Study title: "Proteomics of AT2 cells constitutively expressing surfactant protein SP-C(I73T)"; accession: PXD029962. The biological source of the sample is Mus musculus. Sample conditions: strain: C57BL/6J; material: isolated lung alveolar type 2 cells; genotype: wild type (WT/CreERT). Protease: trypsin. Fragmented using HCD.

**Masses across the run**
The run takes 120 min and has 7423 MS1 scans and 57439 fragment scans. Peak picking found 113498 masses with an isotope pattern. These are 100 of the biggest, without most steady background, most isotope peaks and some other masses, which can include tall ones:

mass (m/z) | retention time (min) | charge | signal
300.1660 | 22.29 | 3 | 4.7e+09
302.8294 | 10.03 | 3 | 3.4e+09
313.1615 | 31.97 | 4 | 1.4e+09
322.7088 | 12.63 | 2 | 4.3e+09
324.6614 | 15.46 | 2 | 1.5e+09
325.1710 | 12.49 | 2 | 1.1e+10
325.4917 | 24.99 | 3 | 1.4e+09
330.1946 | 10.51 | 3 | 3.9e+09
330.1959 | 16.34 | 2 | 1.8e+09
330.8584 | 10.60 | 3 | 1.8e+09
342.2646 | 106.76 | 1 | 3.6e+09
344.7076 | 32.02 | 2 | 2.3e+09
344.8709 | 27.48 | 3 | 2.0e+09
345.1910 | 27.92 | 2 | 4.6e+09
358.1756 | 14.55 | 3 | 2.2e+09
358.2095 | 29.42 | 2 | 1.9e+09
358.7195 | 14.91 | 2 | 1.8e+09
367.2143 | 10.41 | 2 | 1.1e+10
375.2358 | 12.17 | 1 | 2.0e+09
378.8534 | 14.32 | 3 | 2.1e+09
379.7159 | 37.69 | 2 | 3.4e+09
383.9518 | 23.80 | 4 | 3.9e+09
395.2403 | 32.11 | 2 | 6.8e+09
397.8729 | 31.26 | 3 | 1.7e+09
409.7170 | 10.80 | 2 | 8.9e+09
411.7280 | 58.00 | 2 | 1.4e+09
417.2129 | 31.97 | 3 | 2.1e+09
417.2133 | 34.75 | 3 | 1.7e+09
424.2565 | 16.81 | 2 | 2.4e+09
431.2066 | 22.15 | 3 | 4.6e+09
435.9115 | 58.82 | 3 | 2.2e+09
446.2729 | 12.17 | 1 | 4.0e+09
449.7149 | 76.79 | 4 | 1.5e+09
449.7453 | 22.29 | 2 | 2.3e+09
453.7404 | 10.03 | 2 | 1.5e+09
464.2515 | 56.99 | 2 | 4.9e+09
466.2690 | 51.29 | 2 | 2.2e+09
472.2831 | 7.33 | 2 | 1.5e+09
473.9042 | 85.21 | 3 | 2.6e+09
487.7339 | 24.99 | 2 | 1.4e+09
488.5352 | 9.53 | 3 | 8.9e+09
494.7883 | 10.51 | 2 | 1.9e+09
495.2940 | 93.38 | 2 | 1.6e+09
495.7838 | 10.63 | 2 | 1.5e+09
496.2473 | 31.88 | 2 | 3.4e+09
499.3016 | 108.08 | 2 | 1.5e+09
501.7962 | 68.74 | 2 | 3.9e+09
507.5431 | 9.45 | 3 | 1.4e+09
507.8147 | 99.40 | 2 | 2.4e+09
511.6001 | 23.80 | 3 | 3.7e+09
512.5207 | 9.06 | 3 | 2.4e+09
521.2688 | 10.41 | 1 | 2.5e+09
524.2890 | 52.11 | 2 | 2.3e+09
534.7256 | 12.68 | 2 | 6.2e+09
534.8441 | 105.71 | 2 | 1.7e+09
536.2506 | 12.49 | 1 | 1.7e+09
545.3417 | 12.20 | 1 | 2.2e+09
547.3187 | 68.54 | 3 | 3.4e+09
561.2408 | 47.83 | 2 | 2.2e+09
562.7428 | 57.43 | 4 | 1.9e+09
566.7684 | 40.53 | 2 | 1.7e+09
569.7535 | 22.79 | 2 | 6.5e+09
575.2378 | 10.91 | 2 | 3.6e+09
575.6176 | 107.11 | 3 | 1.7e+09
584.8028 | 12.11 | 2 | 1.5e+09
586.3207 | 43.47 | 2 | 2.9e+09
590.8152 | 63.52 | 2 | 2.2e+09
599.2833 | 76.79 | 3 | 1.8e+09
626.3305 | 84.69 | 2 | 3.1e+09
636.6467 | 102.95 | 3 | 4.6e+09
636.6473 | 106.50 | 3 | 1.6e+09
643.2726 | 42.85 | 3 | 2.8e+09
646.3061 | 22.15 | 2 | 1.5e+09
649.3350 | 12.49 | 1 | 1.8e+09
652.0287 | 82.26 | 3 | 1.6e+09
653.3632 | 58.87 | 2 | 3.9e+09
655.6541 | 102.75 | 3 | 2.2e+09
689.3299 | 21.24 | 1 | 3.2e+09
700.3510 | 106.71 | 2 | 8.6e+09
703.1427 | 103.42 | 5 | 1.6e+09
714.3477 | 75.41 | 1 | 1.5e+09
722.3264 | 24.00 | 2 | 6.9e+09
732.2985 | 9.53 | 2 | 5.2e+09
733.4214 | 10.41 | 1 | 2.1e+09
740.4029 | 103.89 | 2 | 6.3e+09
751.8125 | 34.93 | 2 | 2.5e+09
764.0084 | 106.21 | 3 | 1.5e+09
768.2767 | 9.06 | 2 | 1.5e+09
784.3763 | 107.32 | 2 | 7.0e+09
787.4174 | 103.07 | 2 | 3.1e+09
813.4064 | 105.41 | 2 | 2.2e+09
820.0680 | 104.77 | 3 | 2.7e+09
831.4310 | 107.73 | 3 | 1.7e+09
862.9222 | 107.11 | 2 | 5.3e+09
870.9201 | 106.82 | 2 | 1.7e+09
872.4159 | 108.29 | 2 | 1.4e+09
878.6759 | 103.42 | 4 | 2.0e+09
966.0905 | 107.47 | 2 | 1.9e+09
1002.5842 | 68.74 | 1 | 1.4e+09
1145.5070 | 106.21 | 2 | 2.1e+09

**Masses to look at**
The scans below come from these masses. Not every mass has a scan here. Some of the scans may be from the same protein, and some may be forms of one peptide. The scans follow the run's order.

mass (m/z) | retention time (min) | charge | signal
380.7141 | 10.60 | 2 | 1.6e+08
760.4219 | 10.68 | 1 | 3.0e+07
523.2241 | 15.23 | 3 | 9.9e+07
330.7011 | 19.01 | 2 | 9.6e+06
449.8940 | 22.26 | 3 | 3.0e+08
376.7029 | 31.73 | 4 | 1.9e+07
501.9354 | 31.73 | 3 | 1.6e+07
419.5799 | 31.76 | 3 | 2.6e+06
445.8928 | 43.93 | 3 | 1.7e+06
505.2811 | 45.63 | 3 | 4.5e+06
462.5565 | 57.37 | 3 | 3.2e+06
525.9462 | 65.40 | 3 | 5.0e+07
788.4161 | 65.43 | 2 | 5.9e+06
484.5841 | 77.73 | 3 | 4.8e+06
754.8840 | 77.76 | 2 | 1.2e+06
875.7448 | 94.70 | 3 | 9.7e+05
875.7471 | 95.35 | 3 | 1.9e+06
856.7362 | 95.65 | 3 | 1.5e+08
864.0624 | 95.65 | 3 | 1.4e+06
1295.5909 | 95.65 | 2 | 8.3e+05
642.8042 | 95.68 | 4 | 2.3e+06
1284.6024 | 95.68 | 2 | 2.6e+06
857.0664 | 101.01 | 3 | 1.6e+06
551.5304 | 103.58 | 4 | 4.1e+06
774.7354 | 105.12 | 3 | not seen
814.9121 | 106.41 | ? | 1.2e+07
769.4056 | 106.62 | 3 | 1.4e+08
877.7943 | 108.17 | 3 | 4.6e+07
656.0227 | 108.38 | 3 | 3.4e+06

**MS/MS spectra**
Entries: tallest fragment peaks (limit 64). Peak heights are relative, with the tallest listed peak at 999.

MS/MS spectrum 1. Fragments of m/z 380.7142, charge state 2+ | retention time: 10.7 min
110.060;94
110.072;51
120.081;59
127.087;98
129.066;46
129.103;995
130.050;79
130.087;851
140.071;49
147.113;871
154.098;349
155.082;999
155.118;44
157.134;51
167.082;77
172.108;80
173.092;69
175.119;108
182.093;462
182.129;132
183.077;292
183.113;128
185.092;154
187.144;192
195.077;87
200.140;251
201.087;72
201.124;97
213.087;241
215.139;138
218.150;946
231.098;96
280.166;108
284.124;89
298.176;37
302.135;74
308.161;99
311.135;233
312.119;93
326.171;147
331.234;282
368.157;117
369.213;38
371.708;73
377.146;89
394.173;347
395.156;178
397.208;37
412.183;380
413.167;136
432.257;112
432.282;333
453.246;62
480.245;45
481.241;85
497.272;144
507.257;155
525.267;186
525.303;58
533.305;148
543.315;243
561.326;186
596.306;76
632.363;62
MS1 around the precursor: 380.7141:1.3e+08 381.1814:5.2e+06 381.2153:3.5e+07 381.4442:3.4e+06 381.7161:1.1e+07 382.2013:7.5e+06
Assigned peaks: [(147.113, "y1 +K"), (218.150, "y2 +A"), (331.234, "y3 +L"), (432.282, "y4 +T"), (561.326, "y5 +E"), (632.363, "y6 +A"), (129.103, "y1-H2O"), (130.087, "y1-NH3"), (200.140, "y2-H2O"), (201.124, "y2-NH3"), (543.315, "y5-H2O"), (182.093, "b2-H2O"), (183.077, "b2-NH3"), (311.135, "b3-H2O"), (312.119, "b3-NH3"), (412.183, "b4-H2O"), (413.167, "b4-NH3"), (525.267, "b5-H2O"), (596.306, "b6-H2O"), (172.108, "a2"), (371.708, "parent-H2O²⁺"), (173.092, "internal AE-CO"), (187.144, "internal TL-CO"), (201.087, "internal AE"), (213.087, "internal ET-H2O"), (215.139, "internal TL"), (231.098, "internal ET"), (284.124, "internal AET-H2O"), (302.135, "internal AET")]
Proposed peptide: QAETLAK [high]
From: SEC14-like 3 (S. cerevisiae) (Sec14l3, Q5SQ27)

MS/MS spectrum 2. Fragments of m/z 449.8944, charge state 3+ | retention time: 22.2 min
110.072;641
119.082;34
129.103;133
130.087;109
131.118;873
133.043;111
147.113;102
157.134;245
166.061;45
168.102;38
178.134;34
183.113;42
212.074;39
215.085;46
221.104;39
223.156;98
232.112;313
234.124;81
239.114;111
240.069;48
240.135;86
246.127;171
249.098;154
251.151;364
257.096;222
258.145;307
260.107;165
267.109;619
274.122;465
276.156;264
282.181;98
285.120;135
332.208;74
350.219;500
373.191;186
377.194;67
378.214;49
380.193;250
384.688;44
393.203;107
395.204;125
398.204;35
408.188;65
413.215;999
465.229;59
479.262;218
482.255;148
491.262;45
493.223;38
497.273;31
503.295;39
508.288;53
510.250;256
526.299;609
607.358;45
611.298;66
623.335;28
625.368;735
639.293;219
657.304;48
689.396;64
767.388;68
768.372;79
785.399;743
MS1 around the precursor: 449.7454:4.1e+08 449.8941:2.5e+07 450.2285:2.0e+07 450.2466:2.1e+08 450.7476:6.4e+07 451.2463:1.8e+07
Assigned peaks: [(503.295, "y4"), (689.396, "y6 +SV"), (110.072, "imm(H)")]
Proposed peptide: TQYEHSVQISR [low]
From: SEC14-like 3 (S. cerevisiae) (Sec14l3, Q5SQ27), if the peptide is right

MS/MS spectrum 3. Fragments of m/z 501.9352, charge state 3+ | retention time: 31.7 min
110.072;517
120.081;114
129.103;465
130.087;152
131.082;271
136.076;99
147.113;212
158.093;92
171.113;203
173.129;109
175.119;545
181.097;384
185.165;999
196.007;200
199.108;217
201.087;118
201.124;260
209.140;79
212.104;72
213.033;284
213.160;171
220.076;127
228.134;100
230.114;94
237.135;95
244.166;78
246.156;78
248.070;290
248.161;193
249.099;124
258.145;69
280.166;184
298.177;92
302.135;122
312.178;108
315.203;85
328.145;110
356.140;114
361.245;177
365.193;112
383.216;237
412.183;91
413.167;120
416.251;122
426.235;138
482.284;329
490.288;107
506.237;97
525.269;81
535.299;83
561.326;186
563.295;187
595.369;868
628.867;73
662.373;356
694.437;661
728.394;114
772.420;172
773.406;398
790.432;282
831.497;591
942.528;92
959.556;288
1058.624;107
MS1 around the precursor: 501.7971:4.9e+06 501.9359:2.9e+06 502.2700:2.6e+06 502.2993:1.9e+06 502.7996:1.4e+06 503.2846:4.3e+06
Assigned peaks: [(175.119, "y1 +R"), (312.178, "y2 +H"), (383.216, "y3 +A"), (482.284, "y4 +V"), (595.369, "y5 +L"), (694.437, "y6 +V"), (831.497, "y7 +H"), (416.251, "y7²⁺"), (959.556, "y8 +Q"), (1058.624, "y9 +V"), (628.867, "y11²⁺ +PT"), (248.070, "b2 +SC[Carbamidomethyl]"), (158.093, "y1-NH3"), (942.528, "y8-NH3"), (220.076, "a2"), (280.166, "internal PTV-H2O"), (298.177, "internal PTV"), (365.193, "internal VQH"), (426.235, "internal PTVQ"), (563.295, "internal PTVQH"), (110.072, "imm(H)")]
Proposed peptide: SC[Carbamidomethyl]PTVQHVLVAHR [high]
From: Acetyl-coenzyme A synthetase 2-like, mitochondrial (Acss1, Q99NB1)
Likely interfering peptide: LVQTAELTK [z=2] - y1 147.113, b2 213.160, y2 248.161, y3 361.245, y4 490.288, y5 561.326, y6 662.373, y7 790.432

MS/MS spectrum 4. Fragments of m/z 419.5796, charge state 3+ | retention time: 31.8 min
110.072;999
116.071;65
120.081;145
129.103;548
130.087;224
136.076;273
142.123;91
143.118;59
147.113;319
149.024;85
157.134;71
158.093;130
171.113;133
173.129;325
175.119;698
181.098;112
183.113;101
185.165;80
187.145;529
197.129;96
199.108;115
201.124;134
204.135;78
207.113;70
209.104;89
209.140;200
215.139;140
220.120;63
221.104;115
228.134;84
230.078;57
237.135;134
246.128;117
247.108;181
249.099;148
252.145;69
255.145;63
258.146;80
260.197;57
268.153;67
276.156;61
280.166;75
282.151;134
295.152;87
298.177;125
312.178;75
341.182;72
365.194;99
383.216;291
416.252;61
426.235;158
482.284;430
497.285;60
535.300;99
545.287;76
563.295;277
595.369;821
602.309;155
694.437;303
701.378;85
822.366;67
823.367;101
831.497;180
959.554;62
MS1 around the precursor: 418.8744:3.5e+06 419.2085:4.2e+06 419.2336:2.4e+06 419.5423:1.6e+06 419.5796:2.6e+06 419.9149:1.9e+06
Relative to scan 3, this peptide measures about 247.07 Da lighter. The two peak together, so the shorter may have broken off the longer in the ion source. Recurring here: scan 3's y2, y3, y4, y5, y6, y7, y7²⁺ and y8.
Assigned peaks: [(175.119, "y1 +R"), (312.178, "y2 +H"), (383.216, "y3 +A"), (482.284, "y4 +V"), (595.369, "y5 +L"), (694.437, "y6 +V"), (831.497, "y7 +H"), (416.252, "y7²⁺"), (959.554, "y8 +Q"), (199.108, "b2 +PT"), (298.177, "b3 +V"), (426.235, "b4 +Q"), (563.295, "b5 +H"), (282.151, "b5²⁺"), (158.093, "y1-NH3"), (295.152, "y2-NH3"), (181.098, "b2-H2O"), (280.166, "b3-H2O"), (545.287, "b5-H2O"), (171.113, "a2"), (535.300, "a5"), (173.129, "internal TV-CO"), (183.113, "internal TV-H2O"), (201.124, "internal TV"), (209.104, "internal AH"), (209.140, "internal HV-CO"), (228.134, "internal VQ"), (237.135, "internal HV"), (365.194, "internal VQH"), (110.072, "imm(H)")]
Proposed peptide: PTVQHVLVAHR [high]
From: Acetyl-coenzyme A synthetase 2-like, mitochondrial (Acss1, Q99NB1)

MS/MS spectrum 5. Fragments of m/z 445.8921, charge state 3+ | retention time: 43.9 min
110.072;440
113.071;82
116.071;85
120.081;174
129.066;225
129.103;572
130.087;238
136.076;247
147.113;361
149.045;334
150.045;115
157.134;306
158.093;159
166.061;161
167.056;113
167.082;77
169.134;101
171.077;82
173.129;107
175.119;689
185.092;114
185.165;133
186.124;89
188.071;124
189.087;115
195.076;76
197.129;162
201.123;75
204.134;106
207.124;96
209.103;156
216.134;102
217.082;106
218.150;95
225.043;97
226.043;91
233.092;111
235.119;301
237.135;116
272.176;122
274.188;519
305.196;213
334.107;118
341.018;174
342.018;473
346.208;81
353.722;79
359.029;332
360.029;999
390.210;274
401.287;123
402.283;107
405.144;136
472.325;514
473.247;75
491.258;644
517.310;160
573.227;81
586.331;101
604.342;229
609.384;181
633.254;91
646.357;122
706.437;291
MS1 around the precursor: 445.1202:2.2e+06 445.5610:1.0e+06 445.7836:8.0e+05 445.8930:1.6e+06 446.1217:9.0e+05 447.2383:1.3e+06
Assigned peaks: [(175.119, "y1 +R"), (390.210, "y3 +SQ"), (491.258, "y4 +T"), (604.342, "y5 +L"), (129.066, "b2 +AG"), (405.144, "b4 +EM[Oxidation]"), (633.254, "b6 +VE"), (158.093, "y1-NH3"), (473.247, "y4-H2O"), (586.331, "y5-H2O")]
Proposed peptide: AGEM[Oxidation]VEVLTSQR [high]
From: SEC14-like 3 (S. cerevisiae) (Sec14l3, Q5SQ27)

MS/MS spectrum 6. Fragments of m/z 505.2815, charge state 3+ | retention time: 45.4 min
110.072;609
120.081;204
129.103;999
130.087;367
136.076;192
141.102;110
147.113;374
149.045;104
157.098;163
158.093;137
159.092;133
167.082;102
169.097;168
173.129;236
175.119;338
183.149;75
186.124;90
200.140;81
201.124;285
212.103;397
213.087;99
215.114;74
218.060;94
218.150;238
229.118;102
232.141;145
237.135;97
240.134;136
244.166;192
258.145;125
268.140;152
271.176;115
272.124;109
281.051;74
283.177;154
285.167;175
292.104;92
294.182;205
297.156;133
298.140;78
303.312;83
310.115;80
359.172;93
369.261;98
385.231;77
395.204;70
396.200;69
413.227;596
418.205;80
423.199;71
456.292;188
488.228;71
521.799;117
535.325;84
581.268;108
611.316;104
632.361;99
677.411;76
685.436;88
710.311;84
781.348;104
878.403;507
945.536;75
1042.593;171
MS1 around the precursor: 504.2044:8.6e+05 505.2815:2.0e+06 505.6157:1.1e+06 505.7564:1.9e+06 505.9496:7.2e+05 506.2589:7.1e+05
Against scan 1, this peptide measures about 753.41 Da heavier. Shared peaks include that scan's y1, y2 and y6.
Assigned peaks: [(147.113, "y1 +K"), (218.150, "y2 +A"), (632.361, "y6"), (945.536, "y8 +K[Carbamidomethyl]Q"), (1042.593, "y9 +P"), (521.799, "y9²⁺"), (157.098, "b2 +VG"), (272.124, "b3 +D"), (130.087, "y1-NH3"), (200.140, "y2-H2O"), (201.124, "y2-NH3"), (129.103, "a2"), (611.316, "internal PK[Carbamidomethyl]QAE")]
Proposed peptide: VGDLSPK[Carbamidomethyl]QAETLAK [medium]
From: SEC14-like 3 (S. cerevisiae) (Sec14l3, Q5SQ27), if the peptide is right

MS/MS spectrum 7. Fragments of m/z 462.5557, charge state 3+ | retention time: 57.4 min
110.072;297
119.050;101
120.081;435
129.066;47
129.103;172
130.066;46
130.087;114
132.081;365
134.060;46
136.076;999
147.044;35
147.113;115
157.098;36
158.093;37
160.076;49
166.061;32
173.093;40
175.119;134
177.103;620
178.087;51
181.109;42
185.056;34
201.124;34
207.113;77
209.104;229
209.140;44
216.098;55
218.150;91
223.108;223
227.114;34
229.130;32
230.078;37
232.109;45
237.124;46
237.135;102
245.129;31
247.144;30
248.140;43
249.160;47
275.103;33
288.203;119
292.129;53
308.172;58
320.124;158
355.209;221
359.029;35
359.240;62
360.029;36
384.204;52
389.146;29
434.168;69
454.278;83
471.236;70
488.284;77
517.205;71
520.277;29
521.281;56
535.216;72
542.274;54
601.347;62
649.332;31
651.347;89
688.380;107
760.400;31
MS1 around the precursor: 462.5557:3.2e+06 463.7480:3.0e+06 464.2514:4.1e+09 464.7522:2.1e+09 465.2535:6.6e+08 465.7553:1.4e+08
Assigned peaks: [(147.113, "y1 +K"), (218.150, "y2 +A"), (355.209, "y3 +H"), (454.278, "y4 +V"), (601.347, "y5 +F"), (688.380, "y6 +S"), (320.124, "b2 +[Carbamidomethyl]-FD"), (434.168, "b3 +N"), (535.216, "b4 +T"), (129.103, "y1-H2O"), (130.087, "y1-NH3"), (201.124, "y2-NH3"), (517.205, "b4-H2O"), (177.103, "a1"), (292.129, "a2"), (181.109, "internal HA-CO"), (209.104, "internal HA"), (209.140, "internal VH-CO"), (216.098, "internal NT"), (230.078, "internal DN"), (237.135, "internal VH"), (247.144, "internal FV"), (308.172, "internal VHA"), (384.204, "internal FVH"), (471.236, "internal SFVH"), (110.072, "imm(H)"), (120.081, "imm(F)"), (136.076, "imm(Y)")]
Proposed peptide: [Carbamidomethyl]-FDNTYSFVHAK [medium]; else FD[Carbamidomethyl]NTYSFVHAK [very low]
From: SEC14-like 3 (S. cerevisiae) (Sec14l3, Q5SQ27), if the peptide is right

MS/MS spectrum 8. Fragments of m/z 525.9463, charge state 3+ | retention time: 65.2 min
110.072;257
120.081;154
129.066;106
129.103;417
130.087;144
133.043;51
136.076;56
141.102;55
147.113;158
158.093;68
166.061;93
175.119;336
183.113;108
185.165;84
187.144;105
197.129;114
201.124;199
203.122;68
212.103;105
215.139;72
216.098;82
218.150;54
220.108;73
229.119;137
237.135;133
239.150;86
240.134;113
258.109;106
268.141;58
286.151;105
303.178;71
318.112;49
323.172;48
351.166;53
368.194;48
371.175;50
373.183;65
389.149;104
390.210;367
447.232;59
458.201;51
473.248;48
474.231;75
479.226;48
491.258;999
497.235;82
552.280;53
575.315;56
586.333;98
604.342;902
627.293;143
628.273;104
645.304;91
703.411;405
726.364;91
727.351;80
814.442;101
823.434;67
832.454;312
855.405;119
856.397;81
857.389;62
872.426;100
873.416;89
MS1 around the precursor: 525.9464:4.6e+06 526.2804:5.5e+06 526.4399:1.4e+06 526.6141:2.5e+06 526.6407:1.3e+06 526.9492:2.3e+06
Against scan 5, this peptide measures about 240.16 Da heavier. Recurring here: scan 5's y1, y3, y4 and y5. Shifted by that mass: scan 5's b4 to 645.304 (b6 here), b6 to 873.416 (b8 here).
Assigned peaks: [(175.119, "y1 +R"), (303.178, "y2 +Q"), (390.210, "y3 +S"), (491.258, "y4 +T"), (604.342, "y5 +L"), (703.411, "y6 +V"), (832.454, "y7 +E"), (645.304, "b6"), (873.416, "b8 +VE"), (158.093, "y1-NH3"), (286.151, "y2-NH3"), (373.183, "y3-NH3"), (473.248, "y4-H2O"), (474.231, "y4-NH3"), (586.333, "y5-H2O"), (814.442, "y7-H2O"), (239.150, "b2-H2O"), (240.134, "b2-NH3"), (120.081, "b2-H2O²⁺"), (368.194, "b4-NH3"), (497.235, "b5-NH3"), (627.293, "b6-H2O"), (628.273, "b6-NH3"), (726.364, "b7-H2O"), (727.351, "b7-NH3"), (855.405, "b8-H2O"), (129.066, "internal AG"), (187.144, "internal LT-CO"), (197.129, "internal LT-H2O"), (201.124, "internal VE-CO"), (215.139, "internal LT"), (216.098, "internal SQ"), (229.119, "internal VE"), (258.109, "internal AGE"), (318.112, "internal GEM"), (389.149, "internal AGEM")]
Proposed peptide: QKAGEMVEVLTSQR [high]
From: SEC14-like 3 (S. cerevisiae) (Sec14l3, Q5SQ27)

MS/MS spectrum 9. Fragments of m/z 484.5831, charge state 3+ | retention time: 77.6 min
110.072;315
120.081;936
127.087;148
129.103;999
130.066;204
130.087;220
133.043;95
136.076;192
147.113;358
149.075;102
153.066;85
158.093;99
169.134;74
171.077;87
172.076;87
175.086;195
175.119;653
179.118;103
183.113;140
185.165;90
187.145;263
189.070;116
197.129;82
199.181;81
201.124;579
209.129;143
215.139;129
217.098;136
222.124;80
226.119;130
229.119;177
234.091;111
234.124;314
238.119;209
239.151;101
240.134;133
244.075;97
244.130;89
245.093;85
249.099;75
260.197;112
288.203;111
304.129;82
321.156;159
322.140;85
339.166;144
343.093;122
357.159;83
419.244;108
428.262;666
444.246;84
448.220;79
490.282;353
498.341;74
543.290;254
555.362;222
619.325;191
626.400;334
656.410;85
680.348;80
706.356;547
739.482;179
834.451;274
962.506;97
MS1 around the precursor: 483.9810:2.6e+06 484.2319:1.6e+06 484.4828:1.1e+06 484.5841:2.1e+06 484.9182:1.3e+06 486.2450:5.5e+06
Assigned peaks: [(175.119, "y1 +R"), (288.203, "y2 +L"), (419.244, "y3 +M"), (490.282, "y4 +A"), (619.325, "y5 +E"), (706.356, "y6 +S"), (834.451, "y7 +K"), (962.506, "y8 +Q"), (158.093, "y1-NH3"), (245.093, "b2-NH3"), (234.124, "a2"), (120.081, "imm(F)")]
Proposed peptide: NFDLQKSEAMLR [high]
From: SEC14-like 3 (S. cerevisiae) (Sec14l3, Q5SQ27)

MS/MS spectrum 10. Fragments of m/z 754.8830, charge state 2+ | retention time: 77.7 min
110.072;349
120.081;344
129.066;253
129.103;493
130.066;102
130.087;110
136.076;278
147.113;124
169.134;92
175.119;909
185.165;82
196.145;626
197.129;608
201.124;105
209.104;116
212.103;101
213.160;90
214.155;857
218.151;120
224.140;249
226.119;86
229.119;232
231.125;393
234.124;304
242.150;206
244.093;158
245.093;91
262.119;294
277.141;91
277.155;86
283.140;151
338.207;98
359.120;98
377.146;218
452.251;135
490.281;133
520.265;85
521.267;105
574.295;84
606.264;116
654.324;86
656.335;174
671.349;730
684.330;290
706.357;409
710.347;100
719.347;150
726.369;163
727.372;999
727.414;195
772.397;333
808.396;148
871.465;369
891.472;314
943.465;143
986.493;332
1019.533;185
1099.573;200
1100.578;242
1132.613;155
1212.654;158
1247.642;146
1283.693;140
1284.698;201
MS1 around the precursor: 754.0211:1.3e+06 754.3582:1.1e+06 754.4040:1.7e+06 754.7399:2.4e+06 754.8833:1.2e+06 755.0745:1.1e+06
Against scan 9, the neutral mass is about 57.02 Da heavier. Shared peaks include scan 9's y1, y4 and y6. Shifted by that mass: that scan's y7 to 891.472, y8 to 1019.533.
Assigned peaks: [(175.119, "y1 +R"), (490.281, "y4 +AML"), (706.357, "y6 +SE"), (891.472, "y7 +K[Carbamidomethyl]"), (1019.533, "y8 +Q"), (1132.613, "y9 +L"), (1247.642, "y10 +D"), (262.119, "b2 +NF"), (377.146, "b3 +D"), (245.093, "b2-NH3"), (234.124, "a2"), (120.081, "imm(F)")]
Proposed peptide: NFDLQK[Carbamidomethyl]SEAMLR [medium]
From: SEC14-like 3 (S. cerevisiae) (Sec14l3, Q5SQ27), if the peptide is right

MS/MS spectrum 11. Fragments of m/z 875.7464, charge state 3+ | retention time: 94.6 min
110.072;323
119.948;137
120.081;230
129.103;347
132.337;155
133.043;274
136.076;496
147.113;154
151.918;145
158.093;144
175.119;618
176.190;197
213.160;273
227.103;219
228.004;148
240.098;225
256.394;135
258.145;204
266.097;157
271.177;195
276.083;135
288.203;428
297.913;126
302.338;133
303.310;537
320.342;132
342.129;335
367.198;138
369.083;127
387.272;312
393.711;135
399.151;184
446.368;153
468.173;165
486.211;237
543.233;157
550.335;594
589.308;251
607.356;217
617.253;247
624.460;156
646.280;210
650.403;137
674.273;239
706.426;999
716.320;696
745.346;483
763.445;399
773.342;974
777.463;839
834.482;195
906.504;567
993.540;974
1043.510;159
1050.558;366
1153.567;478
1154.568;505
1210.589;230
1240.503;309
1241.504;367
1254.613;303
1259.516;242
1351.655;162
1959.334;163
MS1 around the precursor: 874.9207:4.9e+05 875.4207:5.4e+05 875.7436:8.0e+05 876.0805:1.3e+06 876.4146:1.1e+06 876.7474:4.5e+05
Assigned peaks: [(175.119, "y1 +R"), (288.203, "y2 +L"), (387.272, "y3 +V"), (550.335, "y4 +Y"), (706.426, "y6 +GV"), (777.463, "y7 +A"), (906.504, "y8 +E"), (993.540, "y9 +S"), (1153.567, "y10 +C[Carbamidomethyl]"), (1254.613, "y11 +T"), (543.233, "b4"), (674.273, "b5 +M"), (773.342, "b6 +V"), (158.093, "y1-NH3"), (271.177, "y2-NH3"), (1240.503, "b11-H2O"), (646.280, "a5"), (745.346, "a6"), (213.160, "internal VL"), (227.103, "internal PE"), (258.145, "internal GSL"), (342.129, "internal PED"), (399.151, "internal PEDG"), (110.072, "imm(H)"), (133.043, "imm(C(cam))"), (136.076, "imm(Y)"), (1154.568, "y10 M+1"), (1241.504, "b11-H2O M+1")]
Proposed peptide: [Carbamidomethyl]-YNAHMVPEDGSLTC[Carbamidomethyl]SEAGVYVLR [low]; else YNAH[Carbamidomethyl]MVPEDGSLTC[Carbamidomethyl]SEAGVYVLR [very low]
From: SEC14-like 3 (S. cerevisiae) (Sec14l3, Q5SQ27), if the peptide is right

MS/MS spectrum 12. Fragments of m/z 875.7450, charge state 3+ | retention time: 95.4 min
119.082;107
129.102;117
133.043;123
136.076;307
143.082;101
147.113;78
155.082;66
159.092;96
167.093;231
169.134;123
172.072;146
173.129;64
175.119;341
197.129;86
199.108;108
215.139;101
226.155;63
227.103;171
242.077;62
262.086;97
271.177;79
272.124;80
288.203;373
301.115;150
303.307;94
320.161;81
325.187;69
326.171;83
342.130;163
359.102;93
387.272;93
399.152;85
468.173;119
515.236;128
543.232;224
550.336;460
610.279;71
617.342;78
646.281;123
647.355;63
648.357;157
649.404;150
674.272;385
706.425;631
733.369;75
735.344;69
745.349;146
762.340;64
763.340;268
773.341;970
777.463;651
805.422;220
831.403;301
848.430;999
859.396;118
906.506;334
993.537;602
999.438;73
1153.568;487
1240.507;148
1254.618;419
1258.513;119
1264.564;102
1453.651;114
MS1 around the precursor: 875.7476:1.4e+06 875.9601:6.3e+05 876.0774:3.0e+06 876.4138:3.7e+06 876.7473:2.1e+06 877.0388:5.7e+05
Assigned peaks: [(175.119, "y1 +R"), (288.203, "y2 +L"), (387.272, "y3 +V"), (550.336, "y4 +Y"), (649.404, "y5 +V"), (706.425, "y6 +G"), (777.463, "y7 +A"), (906.506, "y8 +E"), (993.537, "y9 +S"), (1153.568, "y10 +C[Carbamidomethyl]"), (1254.618, "y11 +T"), (543.232, "b4"), (674.272, "b5 +M"), (773.341, "b6 +V"), (999.438, "b8 +PE"), (1258.513, "b11 +DGS"), (271.177, "y2-NH3"), (1240.507, "b11-H2O"), (515.236, "a4"), (646.281, "a5"), (745.349, "a6"), (169.134, "internal VP-CO"), (197.129, "internal VP"), (199.108, "internal PE-CO"), (215.139, "internal LT"), (227.103, "internal PE"), (262.086, "internal TC[Carbamidomethyl]"), (320.161, "internal GVY"), (326.171, "internal VPE"), (342.130, "internal PED"), (399.152, "internal PEDG"), (133.043, "imm(C(cam))"), (136.076, "imm(Y)")]
Proposed peptide: [Carbamidomethyl]-YNAHMVPEDGSLTC[Carbamidomethyl]SEAGVYVLR [very low]; else YNAH[Carbamidomethyl]MVPEDGSLTC[Carbamidomethyl]SEAGVYVLR [very low]
From: SEC14-like 3 (S. cerevisiae) (Sec14l3, Q5SQ27), if the peptide is right

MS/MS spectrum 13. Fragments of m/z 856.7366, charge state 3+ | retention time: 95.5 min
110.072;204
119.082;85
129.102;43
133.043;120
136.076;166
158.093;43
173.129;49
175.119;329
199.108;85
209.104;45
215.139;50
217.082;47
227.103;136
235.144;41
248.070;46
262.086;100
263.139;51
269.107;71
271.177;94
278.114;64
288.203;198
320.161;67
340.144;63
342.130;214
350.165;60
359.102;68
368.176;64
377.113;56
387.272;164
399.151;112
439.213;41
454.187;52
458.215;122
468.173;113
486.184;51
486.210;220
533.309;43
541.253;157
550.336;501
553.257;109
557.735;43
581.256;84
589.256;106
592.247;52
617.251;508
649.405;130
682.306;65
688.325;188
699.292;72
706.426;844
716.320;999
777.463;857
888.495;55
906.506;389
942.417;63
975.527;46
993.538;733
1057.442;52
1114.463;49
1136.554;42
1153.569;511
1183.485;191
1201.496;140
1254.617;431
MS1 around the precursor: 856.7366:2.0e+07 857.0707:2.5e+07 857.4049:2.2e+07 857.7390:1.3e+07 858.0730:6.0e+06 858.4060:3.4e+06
Assigned peaks: [(175.119, "y1 +R"), (288.203, "y2 +L"), (387.272, "y3 +V"), (550.336, "y4 +Y"), (649.405, "y5 +V"), (706.426, "y6 +G"), (777.463, "y7 +A"), (906.506, "y8 +E"), (993.538, "y9 +S"), (1153.569, "y10 +C[Carbamidomethyl]"), (1254.617, "y11 +T"), (278.114, "b2 +YN"), (486.210, "b4 +AH"), (617.251, "b5 +M"), (716.320, "b6 +V"), (942.417, "b8 +PE"), (1057.442, "b9 +D"), (1114.463, "b10 +G"), (557.735, "b10²⁺"), (1201.496, "b11 +S"), (158.093, "y1-NH3"), (271.177, "y2-NH3"), (533.309, "y4-NH3"), (888.495, "y8-H2O"), (975.527, "y9-H2O"), (699.292, "b6-NH3"), (1183.485, "b11-H2O"), (592.247, "b11-H2O²⁺"), (458.215, "a4"), (589.256, "a5"), (688.325, "a6"), (199.108, "internal PE-CO"), (209.104, "internal AH"), (215.139, "internal LT"), (217.082, "internal SE"), (227.103, "internal PE"), (235.144, "internal VY-CO"), (248.070, "internal C[Carbamidomethyl]S"), (262.086, "internal TC[Carbamidomethyl]"), (263.139, "internal VY"), (269.107, "internal HM"), (320.161, "internal GVY"), (340.144, "internal AHM"), (342.130, "internal PED"), (359.102, "internal C[Carbamidomethyl]SE-H2O"), (368.176, "internal HMV"), (377.113, "internal C[Carbamidomethyl]SE"), (399.151, "internal PEDG"), (439.213, "internal AHMV"), (454.187, "internal NAHM"), (486.184, "internal PEDGS"), (110.072, "imm(H)"), (133.043, "imm(C(cam))"), (136.076, "imm(Y)")]
Proposed peptide: YNAHMVPEDGSLTC[Carbamidomethyl]SEAGVYVLR [high]
From: SEC14-like 3 (S. cerevisiae) (Sec14l3, Q5SQ27)

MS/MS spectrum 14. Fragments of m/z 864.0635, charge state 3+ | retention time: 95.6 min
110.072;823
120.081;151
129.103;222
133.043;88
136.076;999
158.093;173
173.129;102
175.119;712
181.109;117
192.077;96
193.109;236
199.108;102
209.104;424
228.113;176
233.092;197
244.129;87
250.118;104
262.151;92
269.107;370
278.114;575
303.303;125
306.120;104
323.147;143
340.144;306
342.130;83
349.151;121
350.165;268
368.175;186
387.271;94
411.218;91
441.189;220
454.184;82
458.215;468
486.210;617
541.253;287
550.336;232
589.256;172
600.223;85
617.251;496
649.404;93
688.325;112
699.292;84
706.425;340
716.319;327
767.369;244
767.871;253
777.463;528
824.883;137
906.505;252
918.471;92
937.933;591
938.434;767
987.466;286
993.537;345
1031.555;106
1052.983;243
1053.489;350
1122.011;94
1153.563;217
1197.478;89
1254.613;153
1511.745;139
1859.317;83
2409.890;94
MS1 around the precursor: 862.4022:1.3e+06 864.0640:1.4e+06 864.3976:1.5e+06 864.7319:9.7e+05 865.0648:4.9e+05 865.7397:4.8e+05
Against scan 13, the neutral mass is about 21.98 Da heavier. Recurring here: that scan's y4, y5, y6, y7, y8, y9, y10 and y11.
Assigned peaks: [(175.119, "y1 +R"), (387.271, "y3 +VL"), (550.336, "y4 +Y"), (649.404, "y5 +V"), (706.425, "y6 +G"), (777.463, "y7 +A"), (906.505, "y8 +E"), (993.537, "y9 +S"), (1153.563, "y10 +C[Carbamidomethyl]"), (1254.613, "y11 +T"), (1511.745, "y14 +GSL"), (824.883, "y15²⁺ +D[Cation:Na]"), (937.933, "y17²⁺ +PE"), (987.466, "y18²⁺ +V"), (1052.983, "y19²⁺ +M"), (278.114, "b2 +YN"), (349.151, "b3 +A"), (486.210, "b4 +H"), (617.251, "b5 +M"), (716.319, "b6 +V"), (158.093, "y1-NH3"), (600.223, "b5-NH3"), (699.292, "b6-NH3"), (250.118, "a2"), (458.215, "a4"), (589.256, "a5"), (688.325, "a6"), (181.109, "internal AH-CO"), (209.104, "internal AH"), (269.107, "internal HM"), (323.147, "internal NAH"), (340.144, "internal AHM"), (368.175, "internal HMV"), (454.184, "internal NAHM"), (110.072, "imm(H)"), (133.043, "imm(C(cam))"), (136.076, "imm(Y)"), (938.434, "y17²⁺ M+1"), (1053.489, "y19²⁺ M+1")]
Proposed peptide: YNAHMVPEDGSLTC[Carbamidomethyl]SEAGVYVLR with a sodium ion in place of a proton (+21.982 Da); the site is not settled [fairly high]
From: SEC14-like 3 (S. cerevisiae) (Sec14l3, Q5SQ27)

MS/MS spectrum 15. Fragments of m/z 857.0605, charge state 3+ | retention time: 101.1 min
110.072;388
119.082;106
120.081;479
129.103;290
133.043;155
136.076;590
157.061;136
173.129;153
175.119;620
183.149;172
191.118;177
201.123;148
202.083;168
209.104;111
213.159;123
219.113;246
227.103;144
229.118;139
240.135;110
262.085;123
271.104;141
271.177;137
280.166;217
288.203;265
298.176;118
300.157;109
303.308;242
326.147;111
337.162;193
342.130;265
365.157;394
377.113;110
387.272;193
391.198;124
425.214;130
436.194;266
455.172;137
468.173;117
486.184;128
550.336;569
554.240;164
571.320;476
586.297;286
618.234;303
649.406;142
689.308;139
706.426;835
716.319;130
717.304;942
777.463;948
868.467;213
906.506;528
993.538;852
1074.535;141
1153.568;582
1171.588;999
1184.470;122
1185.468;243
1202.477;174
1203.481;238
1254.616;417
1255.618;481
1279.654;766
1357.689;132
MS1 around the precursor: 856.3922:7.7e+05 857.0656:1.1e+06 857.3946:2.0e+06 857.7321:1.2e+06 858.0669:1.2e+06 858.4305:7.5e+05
Relative to scan 13, this peptide measures about 0.97 Da heavier. Shared peaks include scan 13's y4, y5, y6, y7, y8, y9, y10 and y11. Shifted by that mass: that scan's b5 to 618.234, b6 to 717.304, b11 to 1202.477.
Assigned peaks: [(175.119, "y1 +R"), (288.203, "y2 +L"), (387.272, "y3 +V"), (550.336, "y4 +Y"), (649.406, "y5 +V"), (706.426, "y6 +G"), (777.463, "y7 +A"), (906.506, "y8 +E"), (993.538, "y9 +S"), (1153.568, "y10 +C[Carbamidomethyl]"), (1254.616, "y11 +T"), (618.234, "b5"), (717.304, "b6 +V"), (1202.477, "b11"), (271.177, "y2-NH3"), (1184.470, "b11-H2O"), (689.308, "a6"), (173.129, "internal SL-CO"), (201.123, "internal SL"), (209.104, "internal AH"), (213.159, "internal VL"), (227.103, "internal PE"), (262.085, "internal TC[Carbamidomethyl]"), (342.130, "internal PED"), (377.113, "internal C[Carbamidomethyl]SE"), (391.198, "internal AGVY"), (455.172, "internal N[Deamidated]AHM"), (486.184, "internal PEDGS"), (110.072, "imm(H)"), (133.043, "imm(C(cam))"), (136.076, "imm(Y)"), (1203.481, "b11 M+1"), (1255.618, "y11 M+1")]
Proposed peptide: YN[Deamidated]AHMVPEDGSLTC[Carbamidomethyl]SEAGVYVLR [fairly high]
From: SEC14-like 3 (S. cerevisiae) (Sec14l3, Q5SQ27)

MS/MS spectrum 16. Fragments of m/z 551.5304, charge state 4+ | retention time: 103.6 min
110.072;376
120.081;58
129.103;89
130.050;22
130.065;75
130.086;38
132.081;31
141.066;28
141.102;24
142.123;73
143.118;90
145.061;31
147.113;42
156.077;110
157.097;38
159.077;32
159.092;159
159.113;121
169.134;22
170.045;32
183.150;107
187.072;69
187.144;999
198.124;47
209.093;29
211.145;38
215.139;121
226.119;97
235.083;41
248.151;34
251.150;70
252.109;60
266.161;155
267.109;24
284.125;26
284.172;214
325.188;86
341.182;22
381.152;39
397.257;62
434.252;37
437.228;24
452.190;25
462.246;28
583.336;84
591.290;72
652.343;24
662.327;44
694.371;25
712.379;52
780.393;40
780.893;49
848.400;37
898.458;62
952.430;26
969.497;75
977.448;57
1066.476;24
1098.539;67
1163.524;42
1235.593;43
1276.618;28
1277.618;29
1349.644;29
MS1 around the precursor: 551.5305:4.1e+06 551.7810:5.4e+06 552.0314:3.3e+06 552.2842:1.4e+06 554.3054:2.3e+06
Assigned peaks: [(147.113, "y1 +K"), (284.172, "y2 +H"), (397.257, "y3 +L"), (583.336, "y4 +W"), (712.379, "y5 +E"), (898.458, "y6 +W"), (969.497, "y7 +A"), (1098.539, "y8 +E"), (1235.593, "y9 +H"), (1349.644, "y10 +N"), (780.393, "y12²⁺ +PI"), (215.139, "b2 +TL"), (129.103, "y1-H2O"), (130.086, "y1-NH3"), (266.161, "y2-H2O"), (694.371, "y5-H2O"), (341.182, "b4-H2O"), (187.144, "a2"), (145.061, "internal GS"), (157.097, "internal VG"), (159.077, "internal GE-CO"), (183.150, "internal PI-CO"), (187.072, "internal GE"), (211.145, "internal PI"), (251.150, "internal LH"), (252.109, "internal NH"), (267.109, "internal HE"), (284.125, "internal GEP"), (325.188, "internal PIN"), (381.152, "internal NHE"), (437.228, "internal WLH"), (452.190, "internal NHEA"), (462.246, "internal PINH"), (591.290, "internal PINHE"), (662.327, "internal PINHEA"), (110.072, "imm(H)"), (159.092, "imm(W)"), (780.893, "y12²⁺ M+1")]
Proposed peptide: TLGSVGEPINHEAWEWLHK [high]
From: Acetyl-coenzyme A synthetase 2-like, mitochondrial (Acss1, Q99NB1)

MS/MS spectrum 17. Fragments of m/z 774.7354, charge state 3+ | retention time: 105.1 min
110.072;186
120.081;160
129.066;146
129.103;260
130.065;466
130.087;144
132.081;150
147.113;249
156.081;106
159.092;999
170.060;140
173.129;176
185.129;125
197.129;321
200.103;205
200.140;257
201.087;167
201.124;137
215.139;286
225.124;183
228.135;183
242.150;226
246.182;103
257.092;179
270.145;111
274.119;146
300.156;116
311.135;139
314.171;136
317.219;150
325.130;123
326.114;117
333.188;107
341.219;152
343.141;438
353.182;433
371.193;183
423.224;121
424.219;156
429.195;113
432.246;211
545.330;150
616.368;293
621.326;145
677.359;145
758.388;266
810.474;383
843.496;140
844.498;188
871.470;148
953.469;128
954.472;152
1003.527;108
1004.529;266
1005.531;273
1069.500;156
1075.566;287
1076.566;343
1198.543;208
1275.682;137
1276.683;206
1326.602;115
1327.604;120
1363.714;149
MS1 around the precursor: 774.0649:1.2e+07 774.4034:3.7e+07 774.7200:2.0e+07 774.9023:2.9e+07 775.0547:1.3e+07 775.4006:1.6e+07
Assigned peaks: [(147.113, "y1 +K"), (616.368, "y5"), (810.474, "y7 +PP"), (429.195, "b7²⁺"), (129.103, "y1-H2O"), (130.087, "y1-NH3"), (110.072, "imm(H)"), (159.092, "imm(W)")]
Proposed peptide: KTM[Oxidation]DIDHILDWQPPEVIQK [low]
From: SEC14-like 3 (S. cerevisiae) (Sec14l3, Q5SQ27), if the peptide is right

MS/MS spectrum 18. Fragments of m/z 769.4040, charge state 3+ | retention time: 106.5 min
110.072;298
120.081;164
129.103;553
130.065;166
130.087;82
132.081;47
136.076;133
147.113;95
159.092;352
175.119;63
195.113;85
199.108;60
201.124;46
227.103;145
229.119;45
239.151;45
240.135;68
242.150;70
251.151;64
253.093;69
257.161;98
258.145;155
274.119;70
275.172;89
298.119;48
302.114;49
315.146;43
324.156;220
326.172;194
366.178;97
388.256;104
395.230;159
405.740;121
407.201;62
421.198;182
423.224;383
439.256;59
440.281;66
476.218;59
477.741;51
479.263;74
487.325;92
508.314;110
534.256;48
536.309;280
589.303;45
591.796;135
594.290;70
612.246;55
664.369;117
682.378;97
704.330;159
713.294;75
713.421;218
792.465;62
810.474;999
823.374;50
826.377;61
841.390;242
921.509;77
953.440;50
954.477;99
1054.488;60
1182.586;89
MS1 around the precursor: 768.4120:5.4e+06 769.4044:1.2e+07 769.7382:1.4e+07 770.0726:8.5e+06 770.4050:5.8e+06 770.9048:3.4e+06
Assigned peaks: [(147.113, "y1 +K"), (275.172, "y2 +Q"), (388.256, "y3 +I"), (487.325, "y4 +V"), (713.421, "y6 +PE"), (810.474, "y7 +P"), (405.740, "y7²⁺"), (476.218, "b4"), (589.303, "b5 +I"), (704.330, "b6 +D"), (841.390, "b7 +H"), (421.198, "b7²⁺"), (954.477, "b8 +I"), (477.741, "b8²⁺"), (1182.586, "b10 +LD"), (591.796, "b10²⁺"), (129.103, "y1-H2O"), (130.087, "y1-NH3"), (257.161, "y2-H2O"), (258.145, "y2-NH3"), (792.465, "y7-H2O"), (921.509, "y8-NH3"), (823.374, "b7-H2O"), (195.113, "internal PP"), (199.108, "internal PE-CO"), (201.124, "internal DI-CO"), (227.103, "internal PE"), (229.119, "internal DI"), (242.150, "internal IQ"), (251.151, "internal HI"), (253.093, "internal DH"), (274.119, "internal DW-CO"), (302.114, "internal DW"), (315.146, "internal WQ"), (324.156, "internal PPE"), (326.172, "internal PEV"), (366.178, "internal IDH"), (423.224, "internal PPEV"), (439.256, "internal PEVI"), (479.263, "internal IDHI"), (536.309, "internal PPEVI"), (664.369, "internal PPEVIQ"), (110.072, "imm(H)"), (159.092, "imm(W)")]
Proposed peptide: KTMDIDHILDWQPPEVIQK [high]
From: SEC14-like 3 (S. cerevisiae) (Sec14l3, Q5SQ27)

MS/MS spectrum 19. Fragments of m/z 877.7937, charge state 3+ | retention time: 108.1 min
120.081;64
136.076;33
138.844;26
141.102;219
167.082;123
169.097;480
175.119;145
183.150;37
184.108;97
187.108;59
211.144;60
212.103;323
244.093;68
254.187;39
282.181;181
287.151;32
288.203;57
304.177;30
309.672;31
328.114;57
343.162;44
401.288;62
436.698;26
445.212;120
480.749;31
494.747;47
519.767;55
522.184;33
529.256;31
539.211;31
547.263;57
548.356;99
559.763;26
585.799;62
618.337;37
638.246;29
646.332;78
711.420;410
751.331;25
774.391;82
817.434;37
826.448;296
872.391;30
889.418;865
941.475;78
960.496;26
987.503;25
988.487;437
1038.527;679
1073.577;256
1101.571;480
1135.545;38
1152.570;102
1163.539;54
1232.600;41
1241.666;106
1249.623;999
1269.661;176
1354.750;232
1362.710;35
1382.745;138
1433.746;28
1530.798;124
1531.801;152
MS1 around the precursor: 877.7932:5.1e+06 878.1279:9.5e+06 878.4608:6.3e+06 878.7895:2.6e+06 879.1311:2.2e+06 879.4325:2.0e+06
Assigned peaks: [(175.119, "y1 +R"), (288.203, "y2 +L"), (401.288, "y3 +L"), (548.356, "y4 +F"), (711.420, "y5 +Y"), (826.448, "y6 +D"), (941.475, "y7 +D"), (1038.527, "y8 +P"), (519.767, "y8²⁺"), (1152.570, "y9 +N"), (1249.623, "y10 +P"), (1362.710, "y11 +L"), (1433.746, "y12 +A"), (1530.798, "y13 +P"), (304.177, "b2 +FR"), (547.263, "b4 +EN"), (646.332, "b5 +V"), (774.391, "b6 +Q"), (889.418, "b7 +D"), (445.212, "b7²⁺"), (988.487, "b8 +V"), (494.747, "b8²⁺"), (1101.571, "b9 +L"), (1269.661, "b11 +PA"), (1382.745, "b12 +L"), (1135.545, "y9-NH3"), (1232.600, "y10-NH3"), (287.151, "b2-NH3"), (529.256, "b4-H2O"), (872.391, "b7-NH3"), (436.698, "b7-NH3²⁺"), (618.337, "a5"), (960.496, "a8"), (1073.577, "a9"), (1241.666, "a11"), (1354.750, "a12"), (141.102, "internal PA-CO"), (169.097, "internal PA"), (183.150, "internal LP-CO"), (184.108, "internal PN-CO"), (211.144, "internal LP"), (212.103, "internal PN"), (244.093, "internal EN"), (282.181, "internal LPA"), (328.114, "internal PDD"), (343.162, "internal ENV"), (539.211, "internal PNPDD"), (638.246, "internal PDDYF"), (751.331, "internal PDDYFL"), (120.081, "imm(F)"), (136.076, "imm(Y)"), (1531.801, "y13 M+1")]
Proposed peptide: FRENVQDVLPALPNPDDYFLLR [high]
From: SEC14-like 3 (S. cerevisiae) (Sec14l3, Q5SQ27)

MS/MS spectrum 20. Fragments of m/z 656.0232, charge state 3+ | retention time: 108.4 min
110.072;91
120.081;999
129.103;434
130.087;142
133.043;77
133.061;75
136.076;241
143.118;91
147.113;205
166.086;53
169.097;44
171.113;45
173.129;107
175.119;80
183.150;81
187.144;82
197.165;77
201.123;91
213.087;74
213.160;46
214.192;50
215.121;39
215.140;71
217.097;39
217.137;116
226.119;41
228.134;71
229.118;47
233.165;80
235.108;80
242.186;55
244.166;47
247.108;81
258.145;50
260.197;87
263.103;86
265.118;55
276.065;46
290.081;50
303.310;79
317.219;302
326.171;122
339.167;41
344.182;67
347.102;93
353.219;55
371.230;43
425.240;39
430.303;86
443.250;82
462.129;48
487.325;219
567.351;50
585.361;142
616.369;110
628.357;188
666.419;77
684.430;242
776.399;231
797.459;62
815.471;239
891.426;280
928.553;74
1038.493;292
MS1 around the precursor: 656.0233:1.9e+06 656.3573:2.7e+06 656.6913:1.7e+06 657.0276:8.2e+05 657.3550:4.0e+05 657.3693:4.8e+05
Assigned peaks: [(147.113, "y1 +K"), (260.197, "y2 +L"), (317.219, "y3 +G"), (430.303, "y4 +L"), (487.325, "y5 +G"), (244.166, "y5²⁺"), (616.369, "y6 +E"), (776.399, "y7 +C[Carbamidomethyl]"), (891.426, "y8 +D"), (1038.493, "y9 +F"), (242.186, "b2 +KI"), (371.230, "b3 +E"), (585.361, "b5 +TI"), (684.430, "b6 +V"), (815.471, "b7 +M"), (928.553, "b8 +I"), (129.103, "y1-H2O"), (130.087, "y1-NH3"), (353.219, "b3-H2O"), (567.351, "b5-H2O"), (666.419, "b6-H2O"), (797.459, "b7-H2O"), (214.192, "a2"), (143.118, "internal GL-CO"), (171.113, "internal GL"), (187.144, "internal TI-CO"), (213.160, "internal IV"), (215.140, "internal TI"), (228.134, "internal GLG"), (235.108, "internal FD-CO"), (263.103, "internal FD"), (276.065, "internal DC[Carbamidomethyl]"), (290.081, "internal C[Carbamidomethyl]E"), (326.171, "internal IET-H2O"), (344.182, "internal IET"), (347.102, "internal C[Carbamidomethyl]EG"), (443.250, "internal ETIV"), (462.129, "internal DC[Carbamidomethyl]EG"), (120.081, "imm(F)"), (133.043, "imm(C(cam))")]
Proposed peptide: KIETIVMIFDC[Carbamidomethyl]EGLGLK [high]
From: SEC14-like 3 (S. cerevisiae) (Sec14l3, Q5SQ27)

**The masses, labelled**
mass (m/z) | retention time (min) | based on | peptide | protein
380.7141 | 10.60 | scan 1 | QAETLAK | Sec14l3
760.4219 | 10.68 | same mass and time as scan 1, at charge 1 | QAETLAK | Sec14l3
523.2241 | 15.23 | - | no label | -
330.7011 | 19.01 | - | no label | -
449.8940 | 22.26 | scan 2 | TQYEHSVQISR (uncertain) | Sec14l3, if the peptide is right
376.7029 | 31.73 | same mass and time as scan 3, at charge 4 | SC[Carbamidomethyl]PTVQHVLVAHR | Acss1
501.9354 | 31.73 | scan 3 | SC[Carbamidomethyl]PTVQHVLVAHR | Acss1
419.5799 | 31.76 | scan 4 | PTVQHVLVAHR | Acss1
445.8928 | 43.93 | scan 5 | AGEM[Oxidation]VEVLTSQR | Sec14l3
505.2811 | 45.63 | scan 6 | VGDLSPK[Carbamidomethyl]QAETLAK (uncertain) | Sec14l3, if the peptide is right
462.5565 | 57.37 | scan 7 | [Carbamidomethyl]-FDNTYSFVHAK (uncertain) | Sec14l3, if the peptide is right
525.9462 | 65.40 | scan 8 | QKAGEMVEVLTSQR | Sec14l3
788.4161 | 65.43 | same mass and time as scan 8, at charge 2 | QKAGEMVEVLTSQR | Sec14l3
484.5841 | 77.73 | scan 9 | NFDLQKSEAMLR | Sec14l3
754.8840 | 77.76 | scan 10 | NFDLQK[Carbamidomethyl]SEAMLR (uncertain) | Sec14l3, if the peptide is right
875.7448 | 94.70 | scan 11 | [Carbamidomethyl]-YNAHMVPEDGSLTC[Carbamidomethyl]SEAGVYVLR (only a guess) | Sec14l3, if the peptide is right
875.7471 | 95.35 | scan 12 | [Carbamidomethyl]-YNAHMVPEDGSLTC[Carbamidomethyl]SEAGVYVLR (only a guess) | Sec14l3, if the peptide is right
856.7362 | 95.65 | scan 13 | YNAHMVPEDGSLTC[Carbamidomethyl]SEAGVYVLR | Sec14l3
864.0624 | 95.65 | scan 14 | YNAHMVPEDGSLTC[Carbamidomethyl]SEAGVYVLR and a sodium ion in place of a proton (+21.982 Da), position not fixed by the fragments | Sec14l3
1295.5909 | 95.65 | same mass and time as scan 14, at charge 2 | YNAHMVPEDGSLTC[Carbamidomethyl]SEAGVYVLR plus a sodium ion in place of a proton (+21.982 Da), site not determined | Sec14l3
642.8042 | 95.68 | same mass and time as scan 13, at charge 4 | YNAHMVPEDGSLTC[Carbamidomethyl]SEAGVYVLR | Sec14l3
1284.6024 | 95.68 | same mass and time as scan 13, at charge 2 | YNAHMVPEDGSLTC[Carbamidomethyl]SEAGVYVLR | Sec14l3
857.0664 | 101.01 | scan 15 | YN[Deamidated]AHMVPEDGSLTC[Carbamidomethyl]SEAGVYVLR | Sec14l3
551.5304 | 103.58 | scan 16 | TLGSVGEPINHEAWEWLHK | Acss1
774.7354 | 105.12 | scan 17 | KTM[Oxidation]DIDHILDWQPPEVIQK (uncertain) | Sec14l3, if the peptide is right
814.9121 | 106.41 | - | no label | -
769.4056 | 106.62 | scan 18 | KTMDIDHILDWQPPEVIQK | Sec14l3
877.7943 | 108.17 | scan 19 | FRENVQDVLPALPNPDDYFLLR | Sec14l3
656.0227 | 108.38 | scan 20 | KIETIVMIFDC[Carbamidomethyl]EGLGLK | Sec14l3

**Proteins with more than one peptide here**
- Scans 1, 5, 8, 9, 13, 14, 15, 18, 19 and 20: 8 peptides of SEC14-like 3 (S. cerevisiae) (Sec14l3, Q5SQ27). These scans cover residues 12-40, 46-57, 64-82, 145-161 and 329-365 of its 401 residues. Scans 2, 6, 7, 10, 11, 12 and 17 may belong here too.
- Scans 3, 4 and 16: 3 peptides of Acetyl-coenzyme A synthetase 2-like, mitochondrial (Acss1, Q99NB1). These scans cover residues 234-246 and 405-423 of its 682 residues.